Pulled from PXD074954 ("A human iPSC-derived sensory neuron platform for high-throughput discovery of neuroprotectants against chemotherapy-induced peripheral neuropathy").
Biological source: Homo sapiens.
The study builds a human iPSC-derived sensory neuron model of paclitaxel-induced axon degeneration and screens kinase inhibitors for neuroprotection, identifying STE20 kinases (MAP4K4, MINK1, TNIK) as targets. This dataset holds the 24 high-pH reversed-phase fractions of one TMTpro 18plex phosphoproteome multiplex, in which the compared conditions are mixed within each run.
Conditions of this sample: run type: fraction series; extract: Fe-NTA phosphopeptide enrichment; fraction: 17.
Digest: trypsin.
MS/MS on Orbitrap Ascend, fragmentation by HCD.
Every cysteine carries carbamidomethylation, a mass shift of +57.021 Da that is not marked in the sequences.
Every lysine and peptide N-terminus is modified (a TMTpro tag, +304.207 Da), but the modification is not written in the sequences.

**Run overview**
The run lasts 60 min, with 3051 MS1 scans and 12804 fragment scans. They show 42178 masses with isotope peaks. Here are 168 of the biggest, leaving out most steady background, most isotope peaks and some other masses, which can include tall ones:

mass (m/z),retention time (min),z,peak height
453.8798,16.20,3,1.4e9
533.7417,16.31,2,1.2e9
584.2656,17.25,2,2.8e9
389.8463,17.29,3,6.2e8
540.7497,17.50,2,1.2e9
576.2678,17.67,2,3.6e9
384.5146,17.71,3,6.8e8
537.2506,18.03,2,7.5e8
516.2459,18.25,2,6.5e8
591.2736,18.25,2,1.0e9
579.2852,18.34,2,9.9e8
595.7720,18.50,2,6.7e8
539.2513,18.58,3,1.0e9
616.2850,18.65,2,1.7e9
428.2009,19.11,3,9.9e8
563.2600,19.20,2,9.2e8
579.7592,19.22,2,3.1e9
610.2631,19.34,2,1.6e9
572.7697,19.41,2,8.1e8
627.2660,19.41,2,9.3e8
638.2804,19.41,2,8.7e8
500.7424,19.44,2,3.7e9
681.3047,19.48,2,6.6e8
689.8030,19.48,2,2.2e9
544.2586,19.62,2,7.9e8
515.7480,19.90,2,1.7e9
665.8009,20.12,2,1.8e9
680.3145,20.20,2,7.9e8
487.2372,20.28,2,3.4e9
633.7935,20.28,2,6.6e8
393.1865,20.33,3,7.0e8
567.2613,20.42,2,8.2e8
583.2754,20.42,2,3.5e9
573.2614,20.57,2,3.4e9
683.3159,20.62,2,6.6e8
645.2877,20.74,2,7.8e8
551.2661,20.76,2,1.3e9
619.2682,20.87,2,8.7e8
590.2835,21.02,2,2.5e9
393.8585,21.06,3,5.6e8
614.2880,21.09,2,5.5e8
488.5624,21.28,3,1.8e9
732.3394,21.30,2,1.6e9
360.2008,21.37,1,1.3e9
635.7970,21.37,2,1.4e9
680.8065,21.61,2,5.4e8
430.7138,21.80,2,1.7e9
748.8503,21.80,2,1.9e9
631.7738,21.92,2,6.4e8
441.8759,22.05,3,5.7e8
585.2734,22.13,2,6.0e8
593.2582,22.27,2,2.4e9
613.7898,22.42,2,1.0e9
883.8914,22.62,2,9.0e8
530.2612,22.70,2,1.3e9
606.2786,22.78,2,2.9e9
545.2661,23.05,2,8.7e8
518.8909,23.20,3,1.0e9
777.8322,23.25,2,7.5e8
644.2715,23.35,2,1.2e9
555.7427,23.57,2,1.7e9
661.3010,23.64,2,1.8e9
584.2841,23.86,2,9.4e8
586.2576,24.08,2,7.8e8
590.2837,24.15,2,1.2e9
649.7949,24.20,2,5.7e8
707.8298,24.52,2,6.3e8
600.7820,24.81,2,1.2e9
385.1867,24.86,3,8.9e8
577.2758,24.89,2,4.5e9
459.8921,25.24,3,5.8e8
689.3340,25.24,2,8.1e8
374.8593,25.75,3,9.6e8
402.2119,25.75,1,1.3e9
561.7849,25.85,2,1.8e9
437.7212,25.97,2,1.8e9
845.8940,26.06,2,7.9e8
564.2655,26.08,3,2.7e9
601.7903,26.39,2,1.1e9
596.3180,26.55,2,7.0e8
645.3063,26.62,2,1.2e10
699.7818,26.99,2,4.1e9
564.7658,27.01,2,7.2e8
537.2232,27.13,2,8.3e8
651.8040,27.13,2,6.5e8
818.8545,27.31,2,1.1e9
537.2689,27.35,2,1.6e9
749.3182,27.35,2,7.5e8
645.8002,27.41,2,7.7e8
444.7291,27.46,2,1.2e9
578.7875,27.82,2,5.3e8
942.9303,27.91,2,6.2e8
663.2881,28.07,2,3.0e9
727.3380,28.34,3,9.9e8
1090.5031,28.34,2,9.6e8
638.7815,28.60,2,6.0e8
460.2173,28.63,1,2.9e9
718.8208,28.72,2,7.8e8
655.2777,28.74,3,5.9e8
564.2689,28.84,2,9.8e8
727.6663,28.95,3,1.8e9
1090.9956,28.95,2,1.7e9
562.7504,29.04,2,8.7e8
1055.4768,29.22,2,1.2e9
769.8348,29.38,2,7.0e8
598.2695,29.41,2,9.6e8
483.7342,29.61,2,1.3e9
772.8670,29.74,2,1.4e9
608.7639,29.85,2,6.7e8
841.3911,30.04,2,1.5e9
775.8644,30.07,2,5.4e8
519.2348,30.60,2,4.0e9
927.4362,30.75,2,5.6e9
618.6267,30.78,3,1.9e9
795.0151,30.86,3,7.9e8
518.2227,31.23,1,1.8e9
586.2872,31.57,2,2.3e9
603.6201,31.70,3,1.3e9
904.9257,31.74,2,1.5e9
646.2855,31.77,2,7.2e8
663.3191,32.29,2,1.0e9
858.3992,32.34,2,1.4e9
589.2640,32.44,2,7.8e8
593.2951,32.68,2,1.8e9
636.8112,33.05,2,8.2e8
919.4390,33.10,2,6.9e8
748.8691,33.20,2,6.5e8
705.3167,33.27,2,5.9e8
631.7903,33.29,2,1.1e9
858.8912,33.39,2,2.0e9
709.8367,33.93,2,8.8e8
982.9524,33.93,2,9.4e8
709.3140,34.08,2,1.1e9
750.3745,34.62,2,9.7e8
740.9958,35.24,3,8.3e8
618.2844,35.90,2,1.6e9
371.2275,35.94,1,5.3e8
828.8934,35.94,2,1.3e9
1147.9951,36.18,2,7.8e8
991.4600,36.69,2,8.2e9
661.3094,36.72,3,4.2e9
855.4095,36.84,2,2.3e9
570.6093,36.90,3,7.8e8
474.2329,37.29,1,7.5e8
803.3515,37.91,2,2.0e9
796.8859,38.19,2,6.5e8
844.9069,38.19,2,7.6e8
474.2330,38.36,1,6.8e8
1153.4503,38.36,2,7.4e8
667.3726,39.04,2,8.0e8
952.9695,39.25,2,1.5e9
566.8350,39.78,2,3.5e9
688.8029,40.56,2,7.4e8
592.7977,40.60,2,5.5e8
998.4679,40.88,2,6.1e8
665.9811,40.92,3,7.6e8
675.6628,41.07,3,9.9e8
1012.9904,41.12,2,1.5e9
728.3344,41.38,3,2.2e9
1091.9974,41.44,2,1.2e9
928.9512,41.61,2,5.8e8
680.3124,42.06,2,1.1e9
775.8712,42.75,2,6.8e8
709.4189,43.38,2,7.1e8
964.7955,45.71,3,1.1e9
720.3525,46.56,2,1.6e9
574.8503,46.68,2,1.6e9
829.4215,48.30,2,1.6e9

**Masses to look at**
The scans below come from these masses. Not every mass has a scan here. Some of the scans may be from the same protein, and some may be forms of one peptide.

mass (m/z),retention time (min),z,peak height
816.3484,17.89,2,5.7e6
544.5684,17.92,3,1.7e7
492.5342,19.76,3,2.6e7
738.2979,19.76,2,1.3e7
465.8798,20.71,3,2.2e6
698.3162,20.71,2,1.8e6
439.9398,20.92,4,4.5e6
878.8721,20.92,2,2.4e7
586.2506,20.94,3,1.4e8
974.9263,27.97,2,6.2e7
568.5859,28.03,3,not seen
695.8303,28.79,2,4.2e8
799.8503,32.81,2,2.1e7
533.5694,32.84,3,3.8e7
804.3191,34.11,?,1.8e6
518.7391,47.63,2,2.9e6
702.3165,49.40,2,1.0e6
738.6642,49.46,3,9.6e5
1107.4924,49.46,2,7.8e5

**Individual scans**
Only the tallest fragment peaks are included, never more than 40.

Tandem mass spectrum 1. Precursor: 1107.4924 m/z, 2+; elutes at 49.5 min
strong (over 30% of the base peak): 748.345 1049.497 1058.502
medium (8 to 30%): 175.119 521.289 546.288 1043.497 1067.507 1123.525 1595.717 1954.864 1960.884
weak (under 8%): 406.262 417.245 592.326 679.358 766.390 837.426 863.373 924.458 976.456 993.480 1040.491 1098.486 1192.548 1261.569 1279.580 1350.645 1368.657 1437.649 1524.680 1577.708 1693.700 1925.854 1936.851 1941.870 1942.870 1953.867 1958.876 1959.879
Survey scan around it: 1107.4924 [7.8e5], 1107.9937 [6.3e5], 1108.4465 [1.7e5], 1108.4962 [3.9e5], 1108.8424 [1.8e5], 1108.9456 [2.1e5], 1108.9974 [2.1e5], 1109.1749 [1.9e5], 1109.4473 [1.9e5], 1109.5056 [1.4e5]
Ions assigned: 175.119 y1 | 406.262 b1 | 417.245 y3 | 521.289 b2 | 546.288 y4 | 592.326 b3 | 679.358 b4 | 748.345 y6 | 766.390 b5 | 837.426 b6 | 863.373 y7 | 924.458 b7 | 976.456 y8 | 993.480 b8-98 | 1058.502 parent-98(2+) | 1098.486 parent-18(2+) | 1123.525 y9 | 1192.548 y10-98 | 1279.580 y11-98 | 1368.657 b11-98 | 1437.649 y13-98 | 1524.680 y14-98 | 1595.717 y15-98 | 1693.700 y15 | 1941.870 b16-98 | 1942.870 b16-98 isotope
Sequences that fit:
#1 TDASSASS[Phospho]FLDSDELER [98%]
From: RNA-binding protein 39 (RBM39, Q14498)

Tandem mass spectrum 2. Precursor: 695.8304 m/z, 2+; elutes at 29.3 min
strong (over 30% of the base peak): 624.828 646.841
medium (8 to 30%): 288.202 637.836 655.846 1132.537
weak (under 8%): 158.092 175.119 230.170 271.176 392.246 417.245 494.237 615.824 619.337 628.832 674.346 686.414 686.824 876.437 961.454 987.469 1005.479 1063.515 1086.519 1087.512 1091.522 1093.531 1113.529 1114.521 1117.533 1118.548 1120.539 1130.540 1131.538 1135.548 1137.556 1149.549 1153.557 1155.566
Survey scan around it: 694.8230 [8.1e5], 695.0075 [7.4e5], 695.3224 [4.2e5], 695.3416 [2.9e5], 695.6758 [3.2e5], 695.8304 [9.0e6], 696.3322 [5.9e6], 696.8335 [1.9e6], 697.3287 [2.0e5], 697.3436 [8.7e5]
Ions assigned: 158.092 y1-17 | 175.119 y1 | 271.176 y2-17 | 288.202 y2 | 392.246 b1 | 417.245 y3 | 619.337 b4-98 | 646.841 parent-98(2+) | 674.346 y5 | 686.824 parent-18(2+) | 876.437 b6-98 | 1005.479 b7-98
Sequences that fit:
#1 SGTS[Phospho]QEELR [65%]
#2 SGT[Phospho]SQEELR [30%]
Positional isomers that this scan does not fully resolve.
From: Kinesin-like protein KIF1A (KIF1A, Q12756)

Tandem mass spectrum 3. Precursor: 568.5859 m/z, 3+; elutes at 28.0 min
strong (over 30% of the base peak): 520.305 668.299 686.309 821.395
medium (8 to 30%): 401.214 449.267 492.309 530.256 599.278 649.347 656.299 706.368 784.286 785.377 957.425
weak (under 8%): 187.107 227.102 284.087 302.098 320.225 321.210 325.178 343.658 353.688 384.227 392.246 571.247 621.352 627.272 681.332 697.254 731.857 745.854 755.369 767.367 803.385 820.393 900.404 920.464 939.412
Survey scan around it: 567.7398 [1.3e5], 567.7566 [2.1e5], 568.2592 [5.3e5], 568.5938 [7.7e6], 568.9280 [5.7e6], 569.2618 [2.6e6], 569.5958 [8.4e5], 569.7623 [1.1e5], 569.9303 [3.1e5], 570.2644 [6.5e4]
Ions assigned: 187.107 internal-VS | 227.102 y2-18 | 284.087 internal-EGD-18 | 302.098 internal-EGD | 343.658 y6-98(2+) | 392.246 b1 | 401.214 y3 | 449.267 b2 | 492.309 a3 | 520.305 b3 | 530.256 y4 | 599.278 y5-98 | 621.352 a4 | 649.347 b4 | 681.332 b11-98(2+) | 686.309 y6-98 | 697.254 y5 | 706.368 b5 | 745.854 b12-98(2+) | 784.286 y6 | 785.377 y7-98 | 803.385 b6-18 | 821.395 b6 | 900.404 y8-98 | 920.464 b7 | 957.425 y9-98
Sequences that fit:
#1 SGAEGDVSS[Phospho]EREP [95%]
From: D-aminoacyl-tRNA deacylase 1 (DTD1, Q8TEA8)

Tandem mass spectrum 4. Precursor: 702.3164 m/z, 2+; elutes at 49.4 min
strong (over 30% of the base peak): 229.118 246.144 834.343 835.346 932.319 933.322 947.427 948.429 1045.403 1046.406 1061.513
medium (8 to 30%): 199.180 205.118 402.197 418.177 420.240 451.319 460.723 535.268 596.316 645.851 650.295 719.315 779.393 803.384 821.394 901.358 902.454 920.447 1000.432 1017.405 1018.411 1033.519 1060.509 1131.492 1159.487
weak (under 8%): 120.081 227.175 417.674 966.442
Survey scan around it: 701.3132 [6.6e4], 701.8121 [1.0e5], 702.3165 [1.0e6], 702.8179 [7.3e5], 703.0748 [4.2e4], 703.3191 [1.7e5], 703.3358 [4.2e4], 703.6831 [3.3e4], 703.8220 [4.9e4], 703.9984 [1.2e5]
Ions assigned: 229.118 y2-17 | 246.144 y2 | 420.240 b1 | 535.268 b2 | 650.295 b3 | 719.315 b4-98 | 834.343 b5-98 | 932.319 b5 | 947.427 b6-98 | 1017.405 a6 | 1045.403 b6 | 1060.509 b7-98
Sequences that fit:
#1 DDDS[Phospho]DLILN [99%]
From: Sodium/hydrogen exchanger 6 (SLC9A6, Q92581)

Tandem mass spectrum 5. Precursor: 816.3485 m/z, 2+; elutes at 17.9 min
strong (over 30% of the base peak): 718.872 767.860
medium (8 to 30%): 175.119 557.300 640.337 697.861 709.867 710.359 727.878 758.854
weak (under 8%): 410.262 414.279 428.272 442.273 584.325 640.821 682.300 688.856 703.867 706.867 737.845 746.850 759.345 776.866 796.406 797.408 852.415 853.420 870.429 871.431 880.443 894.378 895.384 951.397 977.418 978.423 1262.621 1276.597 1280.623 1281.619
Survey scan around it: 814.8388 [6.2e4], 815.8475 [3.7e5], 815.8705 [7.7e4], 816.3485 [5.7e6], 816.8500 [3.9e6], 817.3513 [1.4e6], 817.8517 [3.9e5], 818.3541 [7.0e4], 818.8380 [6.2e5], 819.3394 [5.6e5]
Ions assigned: 175.119 y1 | 410.262 y3-18 | 414.279 a1 | 428.272 y3 | 442.273 b1 | 557.300 b2 | 584.325 y5-98 | 640.337 b3-98 | 682.300 y5 | 796.406 y7-98 | 852.415 b5-98 | 894.378 y7 | 977.418 y8-98
Sequences that fit:
#1 HDT[Phospho]PDSS[Phospho]PRR [90%]
#2 HDT[Phospho]PDS[Phospho]SPRR [10%]
Positional isomers that this scan does not fully resolve.
From: BUD13 homolog (BUD13, Q9BRD0)

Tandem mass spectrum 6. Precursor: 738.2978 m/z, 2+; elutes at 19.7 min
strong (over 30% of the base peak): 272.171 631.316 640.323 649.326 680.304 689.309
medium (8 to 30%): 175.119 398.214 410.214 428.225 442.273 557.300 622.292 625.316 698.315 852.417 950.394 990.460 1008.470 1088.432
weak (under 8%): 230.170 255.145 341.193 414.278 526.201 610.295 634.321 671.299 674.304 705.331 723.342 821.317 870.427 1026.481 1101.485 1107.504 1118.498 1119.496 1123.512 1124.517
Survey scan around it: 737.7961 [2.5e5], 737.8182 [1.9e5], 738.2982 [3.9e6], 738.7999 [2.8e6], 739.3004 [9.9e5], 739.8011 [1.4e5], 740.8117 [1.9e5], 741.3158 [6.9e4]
Compared with scan 5, the neutral mass is about 156.10 Da lighter. Shared peaks include scan 5's b1, b2 and y1. Moved by the same mass: that scan's y3 to 272.171 (y2 here), y5 to 526.201 (y4 here).
Ions assigned: 175.119 y1 | 255.145 y2-17 | 272.171 y2 | 341.193 y3-98 | 414.278 a1 | 428.225 y4-98 | 442.273 b1 | 526.201 y4 | 557.300 b2 | 689.309 parent-98(2+) | 821.317 y7-98 | 852.417 b5-98 | 950.394 b5
Sequences that fit:
#1 HDT[Phospho]PDSS[Phospho]PR [98%]
From: BUD13 homolog (BUD13, Q9BRD0)

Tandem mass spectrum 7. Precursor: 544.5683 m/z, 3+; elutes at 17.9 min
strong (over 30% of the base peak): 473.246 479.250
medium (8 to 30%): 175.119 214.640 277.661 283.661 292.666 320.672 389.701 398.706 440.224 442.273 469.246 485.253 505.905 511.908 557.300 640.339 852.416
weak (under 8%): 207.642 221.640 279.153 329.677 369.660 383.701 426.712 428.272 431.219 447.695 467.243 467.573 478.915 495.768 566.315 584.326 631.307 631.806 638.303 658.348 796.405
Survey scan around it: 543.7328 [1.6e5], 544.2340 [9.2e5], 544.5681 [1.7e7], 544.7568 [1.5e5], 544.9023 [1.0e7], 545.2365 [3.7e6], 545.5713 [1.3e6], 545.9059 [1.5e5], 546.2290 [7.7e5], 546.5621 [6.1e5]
Same neutral mass as scan 5, at another charge and at about the same time. The peaks in common include scan 5's b1, b2, y1 and y3.
Ions assigned: 175.119 y1 | 214.640 y3(2+) | 221.640 b1(2+) | 279.153 b2(2+) | 292.666 y5-98(2+) | 320.672 b3-98(2+) | 369.660 b3(2+) | 398.706 y7-98(2+) | 426.712 b5-98(2+) | 428.272 y3 | 442.273 b1 | 447.695 y7(2+) | 511.908 parent-98(3+) | 557.300 b2 | 584.326 y5-98 | 640.339 b3-98 | 796.405 y7-98 | 852.416 b5-98
Sequences that fit:
#1 HDT[Phospho]PDSS[Phospho]PRR [85%]
#2 HDT[Phospho]PDS[Phospho]SPRR [15%]
Positional isomers that this scan does not fully resolve.
From: BUD13 homolog (BUD13, Q9BRD0)

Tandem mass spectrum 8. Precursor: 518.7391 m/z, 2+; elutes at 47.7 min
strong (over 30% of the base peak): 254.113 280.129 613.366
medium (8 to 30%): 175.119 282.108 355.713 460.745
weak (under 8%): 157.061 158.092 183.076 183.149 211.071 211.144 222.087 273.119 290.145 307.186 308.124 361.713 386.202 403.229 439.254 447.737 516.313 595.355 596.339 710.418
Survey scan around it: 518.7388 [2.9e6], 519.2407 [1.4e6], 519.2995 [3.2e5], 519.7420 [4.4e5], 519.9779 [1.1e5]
Ions assigned: none made
Sequences that fit: no reliable match

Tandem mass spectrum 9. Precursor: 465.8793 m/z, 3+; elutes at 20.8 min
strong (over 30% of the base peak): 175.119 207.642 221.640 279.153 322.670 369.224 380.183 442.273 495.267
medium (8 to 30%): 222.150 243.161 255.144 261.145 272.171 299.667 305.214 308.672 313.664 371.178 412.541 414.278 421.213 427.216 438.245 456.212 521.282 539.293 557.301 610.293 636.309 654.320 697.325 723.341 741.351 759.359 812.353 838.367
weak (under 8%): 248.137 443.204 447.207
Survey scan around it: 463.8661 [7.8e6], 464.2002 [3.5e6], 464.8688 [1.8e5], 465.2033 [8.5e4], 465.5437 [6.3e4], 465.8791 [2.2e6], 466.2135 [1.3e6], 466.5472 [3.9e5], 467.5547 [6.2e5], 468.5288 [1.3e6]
Ions assigned: 175.119 y1 | 221.640 b1(2+) | 255.144 y2-17 | 272.171 y2 | 279.153 b2(2+) | 305.214 intact tag | 313.664 b3-18(2+) | 322.670 b3(2+) | 369.224 y3 | 371.178 b4-18(2+) | 380.183 b4(2+) | 414.278 a1 | 438.245 y4-98 | 442.273 b1 | 539.293 b2-18 | 557.301 b2 | 654.320 y6-98 | 741.351 b4-18 | 759.359 b4
Sequences that fit:
#1 HDSDTS[Phospho]PPR [98%]
From: BUD13 homolog (BUD13, Q9BRD0)

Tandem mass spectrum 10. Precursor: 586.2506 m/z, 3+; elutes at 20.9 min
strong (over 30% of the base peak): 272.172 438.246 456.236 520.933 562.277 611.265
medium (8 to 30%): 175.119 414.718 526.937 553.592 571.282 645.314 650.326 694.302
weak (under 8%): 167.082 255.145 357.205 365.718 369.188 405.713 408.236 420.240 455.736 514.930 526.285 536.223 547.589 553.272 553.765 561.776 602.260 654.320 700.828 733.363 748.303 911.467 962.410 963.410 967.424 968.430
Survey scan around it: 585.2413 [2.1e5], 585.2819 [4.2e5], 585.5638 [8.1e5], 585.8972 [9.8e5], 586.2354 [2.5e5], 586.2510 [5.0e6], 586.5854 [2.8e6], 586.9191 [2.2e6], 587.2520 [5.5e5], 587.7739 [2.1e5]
Ions assigned: 175.119 y1 | 255.145 y2-17 | 272.172 y2 | 357.205 b3(2+) | 405.713 b4-18(2+) | 414.718 b4(2+) | 420.240 b1 | 438.246 y4-98 | 456.236 b5-98(2+) | 536.223 y4 | 553.272 y5-98 | 553.592 parent-98(3+) | 562.277 b7-98(2+) | 602.260 b7-18(2+) | 611.265 b7(2+) | 650.326 y6-98 | 694.302 b9-98(2+) | 748.303 y6 | 911.467 b5-98
Sequences that fit:
#1 DRHDT[Phospho]PDPS[Phospho]PR [99%]
From: BUD13 homolog (BUD13, Q9BRD0)

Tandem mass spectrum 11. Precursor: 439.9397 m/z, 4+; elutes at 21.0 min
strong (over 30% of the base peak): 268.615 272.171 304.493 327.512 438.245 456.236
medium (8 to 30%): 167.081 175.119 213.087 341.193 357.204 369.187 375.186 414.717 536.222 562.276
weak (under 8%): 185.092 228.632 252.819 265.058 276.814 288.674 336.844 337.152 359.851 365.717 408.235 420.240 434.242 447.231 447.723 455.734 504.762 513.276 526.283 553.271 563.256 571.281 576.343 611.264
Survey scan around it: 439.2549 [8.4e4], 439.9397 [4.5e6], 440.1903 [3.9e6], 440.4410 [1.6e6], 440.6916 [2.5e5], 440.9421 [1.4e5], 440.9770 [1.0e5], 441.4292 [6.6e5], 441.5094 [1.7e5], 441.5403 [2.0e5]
Same neutral mass as scan 10, at another charge and at about the same time. Recurring here: that scan's b1, b3(2+), b4(2+), b7(2+), y1, y2 and y4.
Ions assigned: 175.119 y1 | 185.092 internal-PD-28 | 213.087 internal-PD | 265.058 internal-PS[Phospho] | 268.615 y4(2+) | 272.171 y2 | 276.814 b4(3+) | 288.674 b2(2+) | 337.152 b5(3+) | 341.193 y3-98 | 357.204 b3(2+) | 414.717 b4(2+) | 420.240 b1 | 438.245 y4-98 | 456.236 b5-98(2+) | 504.762 b6-98(2+) | 536.222 y4 | 553.271 y5-98 | 562.276 b7-98(2+) | 576.343 b2 | 611.264 b7(2+)
Sequences that fit:
#1 DRHDT[Phospho]PDPS[Phospho]PR [99%]
From: BUD13 homolog (BUD13, Q9BRD0)

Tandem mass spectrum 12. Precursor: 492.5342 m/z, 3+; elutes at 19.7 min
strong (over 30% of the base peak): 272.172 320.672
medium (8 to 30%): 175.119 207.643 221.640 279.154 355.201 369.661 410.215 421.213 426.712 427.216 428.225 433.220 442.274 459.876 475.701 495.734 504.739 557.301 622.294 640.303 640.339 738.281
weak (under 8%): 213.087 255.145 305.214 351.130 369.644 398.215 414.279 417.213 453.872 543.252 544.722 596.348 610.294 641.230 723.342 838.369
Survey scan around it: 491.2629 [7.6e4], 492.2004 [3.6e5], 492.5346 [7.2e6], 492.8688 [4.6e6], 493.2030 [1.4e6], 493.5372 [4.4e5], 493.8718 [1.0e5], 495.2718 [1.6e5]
Same neutral mass as scan 6, in a different charge state and at about the same time. The peaks in common include scan 6's b1, b2, y1 and y2.
Ions assigned: 175.119 y1 | 213.087 internal-PD | 221.640 b1(2+) | 255.145 y2-17 | 272.172 y2 | 279.154 b2(2+) | 305.214 intact tag | 320.672 b3-98(2+) | 369.644 y6(2+) | 369.661 b3(2+) | 414.279 a1 | 426.712 b5-98(2+) | 428.225 y4-98 | 442.274 b1 | 459.876 parent-98(3+) | 475.701 b5(2+) | 543.252 y5-98 | 557.301 b2 | 640.303 y6-98 | 640.339 b3-98 | 641.230 y5 | 738.281 y6
Sequences that fit:
#1 HDT[Phospho]PDSS[Phospho]PR [95%]
#2 HDT[Phospho]PDS[Phospho]SPR [5%]
Positional isomers that this scan does not fully resolve.
From: BUD13 homolog (BUD13, Q9BRD0)

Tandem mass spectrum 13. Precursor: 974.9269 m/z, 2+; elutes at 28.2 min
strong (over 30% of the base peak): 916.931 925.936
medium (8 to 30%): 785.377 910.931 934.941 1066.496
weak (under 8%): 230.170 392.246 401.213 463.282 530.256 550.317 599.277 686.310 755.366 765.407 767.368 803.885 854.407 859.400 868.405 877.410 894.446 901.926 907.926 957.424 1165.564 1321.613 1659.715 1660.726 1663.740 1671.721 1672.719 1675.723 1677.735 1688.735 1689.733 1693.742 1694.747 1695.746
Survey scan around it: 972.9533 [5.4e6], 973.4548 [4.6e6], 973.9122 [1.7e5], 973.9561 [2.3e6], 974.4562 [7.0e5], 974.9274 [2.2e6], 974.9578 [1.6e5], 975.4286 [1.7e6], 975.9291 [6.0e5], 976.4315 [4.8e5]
Against scan 3, this peptide measures about 245.10 Da heavier. The peaks in common include that scan's b1, y3 and y4. Moved by the same mass: that scan's b3 to 765.407 (b6 here), b4 to 894.446 (b7 here), b6 to 1066.496 (b9 here), b7 to 1165.564 (b10 here).
Ions assigned: 392.246 b1 | 401.213 y3 | 463.282 b2 | 530.256 y4 | 550.317 b3 | 599.277 y5-98 | 686.310 y6-98 | 765.407 b6 | 785.377 y7-98 | 803.885 b14-98(2+) | 868.405 b15-98(2+) | 894.446 b7 | 925.936 parent-98(2+) | 957.424 y9-98 | 1066.496 b9 | 1165.564 b10 | 1321.613 b12-98
Sequences that fit:
#1 SASSGAEGDVSS[Phospho]EREP [85%]
#2 SASSGAEGDVS[Phospho]SEREP [10%]
Positional isomers that this scan does not fully resolve.
From: D-aminoacyl-tRNA deacylase 1 (DTD1, Q8TEA8)

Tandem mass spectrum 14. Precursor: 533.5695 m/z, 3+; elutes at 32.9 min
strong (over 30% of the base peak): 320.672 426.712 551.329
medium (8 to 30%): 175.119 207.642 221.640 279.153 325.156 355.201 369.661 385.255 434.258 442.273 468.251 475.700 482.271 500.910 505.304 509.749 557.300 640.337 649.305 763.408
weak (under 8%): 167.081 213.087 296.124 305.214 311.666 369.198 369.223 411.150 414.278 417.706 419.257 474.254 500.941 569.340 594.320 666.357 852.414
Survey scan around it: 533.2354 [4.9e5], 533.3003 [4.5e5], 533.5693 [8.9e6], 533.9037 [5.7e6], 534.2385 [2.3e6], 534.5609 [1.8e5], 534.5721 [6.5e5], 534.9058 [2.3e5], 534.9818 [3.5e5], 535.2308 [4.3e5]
Ions assigned: 175.119 y1 | 213.087 internal-PD | 221.640 b1(2+) | 279.153 b2(2+) | 305.214 intact tag | 320.672 b3-98(2+) | 325.156 y5(2+) | 369.198 b4-98(2+) | 369.661 b3(2+) | 385.255 y3 | 414.278 a1 | 426.712 b5-98(2+) | 442.273 b1 | 475.700 b5(2+) | 500.910 parent-98(3+) | 551.329 y5-98 | 557.300 b2 | 640.337 b3-98 | 649.305 y5 | 666.357 y6-98 | 763.408 y7-98 | 852.414 b5-98
Sequences that fit:
#1 HDT[Phospho]PDPS[Phospho]PLR [99%]
From: BUD13 homolog (BUD13, Q9BRD0)

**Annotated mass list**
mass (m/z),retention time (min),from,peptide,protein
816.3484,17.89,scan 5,HDT[Phospho]PDSS[Phospho]PRR (site uncertain),BUD13
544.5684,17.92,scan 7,HDT[Phospho]PDSS[Phospho]PRR (site uncertain),BUD13
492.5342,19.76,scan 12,HDT[Phospho]PDSS[Phospho]PR (site uncertain),BUD13
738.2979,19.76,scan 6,HDT[Phospho]PDSS[Phospho]PR,BUD13
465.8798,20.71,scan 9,HDSDTS[Phospho]PPR,BUD13
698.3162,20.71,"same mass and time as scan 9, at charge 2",HDSDTS[Phospho]PPR,BUD13
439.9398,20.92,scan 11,DRHDT[Phospho]PDPS[Phospho]PR,BUD13
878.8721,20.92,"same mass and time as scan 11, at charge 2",DRHDT[Phospho]PDPS[Phospho]PR,BUD13
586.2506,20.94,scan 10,DRHDT[Phospho]PDPS[Phospho]PR,BUD13
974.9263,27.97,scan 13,SASSGAEGDVSS[Phospho]EREP (site uncertain),DTD1
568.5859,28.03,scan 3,SGAEGDVSS[Phospho]EREP,DTD1
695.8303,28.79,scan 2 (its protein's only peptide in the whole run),SGTS[Phospho]QEELR (site uncertain),KIF1A (rests on one peptide)
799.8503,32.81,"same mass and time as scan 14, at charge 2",HDT[Phospho]PDPS[Phospho]PLR,BUD13
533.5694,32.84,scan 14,HDT[Phospho]PDPS[Phospho]PLR,BUD13
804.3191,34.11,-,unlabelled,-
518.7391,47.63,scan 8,unlabelled,-
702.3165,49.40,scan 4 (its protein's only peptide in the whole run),DDDS[Phospho]DLILN,SLC9A6 (rests on one peptide)
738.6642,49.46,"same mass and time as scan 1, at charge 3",TDASSASS[Phospho]FLDSDELER,RBM39
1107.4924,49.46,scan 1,TDASSASS[Phospho]FLDSDELER,RBM39

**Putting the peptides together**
- Scans 3 and 13: 2 peptides of D-aminoacyl-tRNA deacylase 1 (DTD1, Q8TEA8). These scans cover residues 194-209 of its 209 residues.
- Scans 5, 6, 7, 9, 10, 11, 12 and 14: 5 peptides of BUD13 homolog (BUD13, Q9BRD0). These scans cover residues 121-130, 143-153, 157-166 and 170-178 of its 619 residues.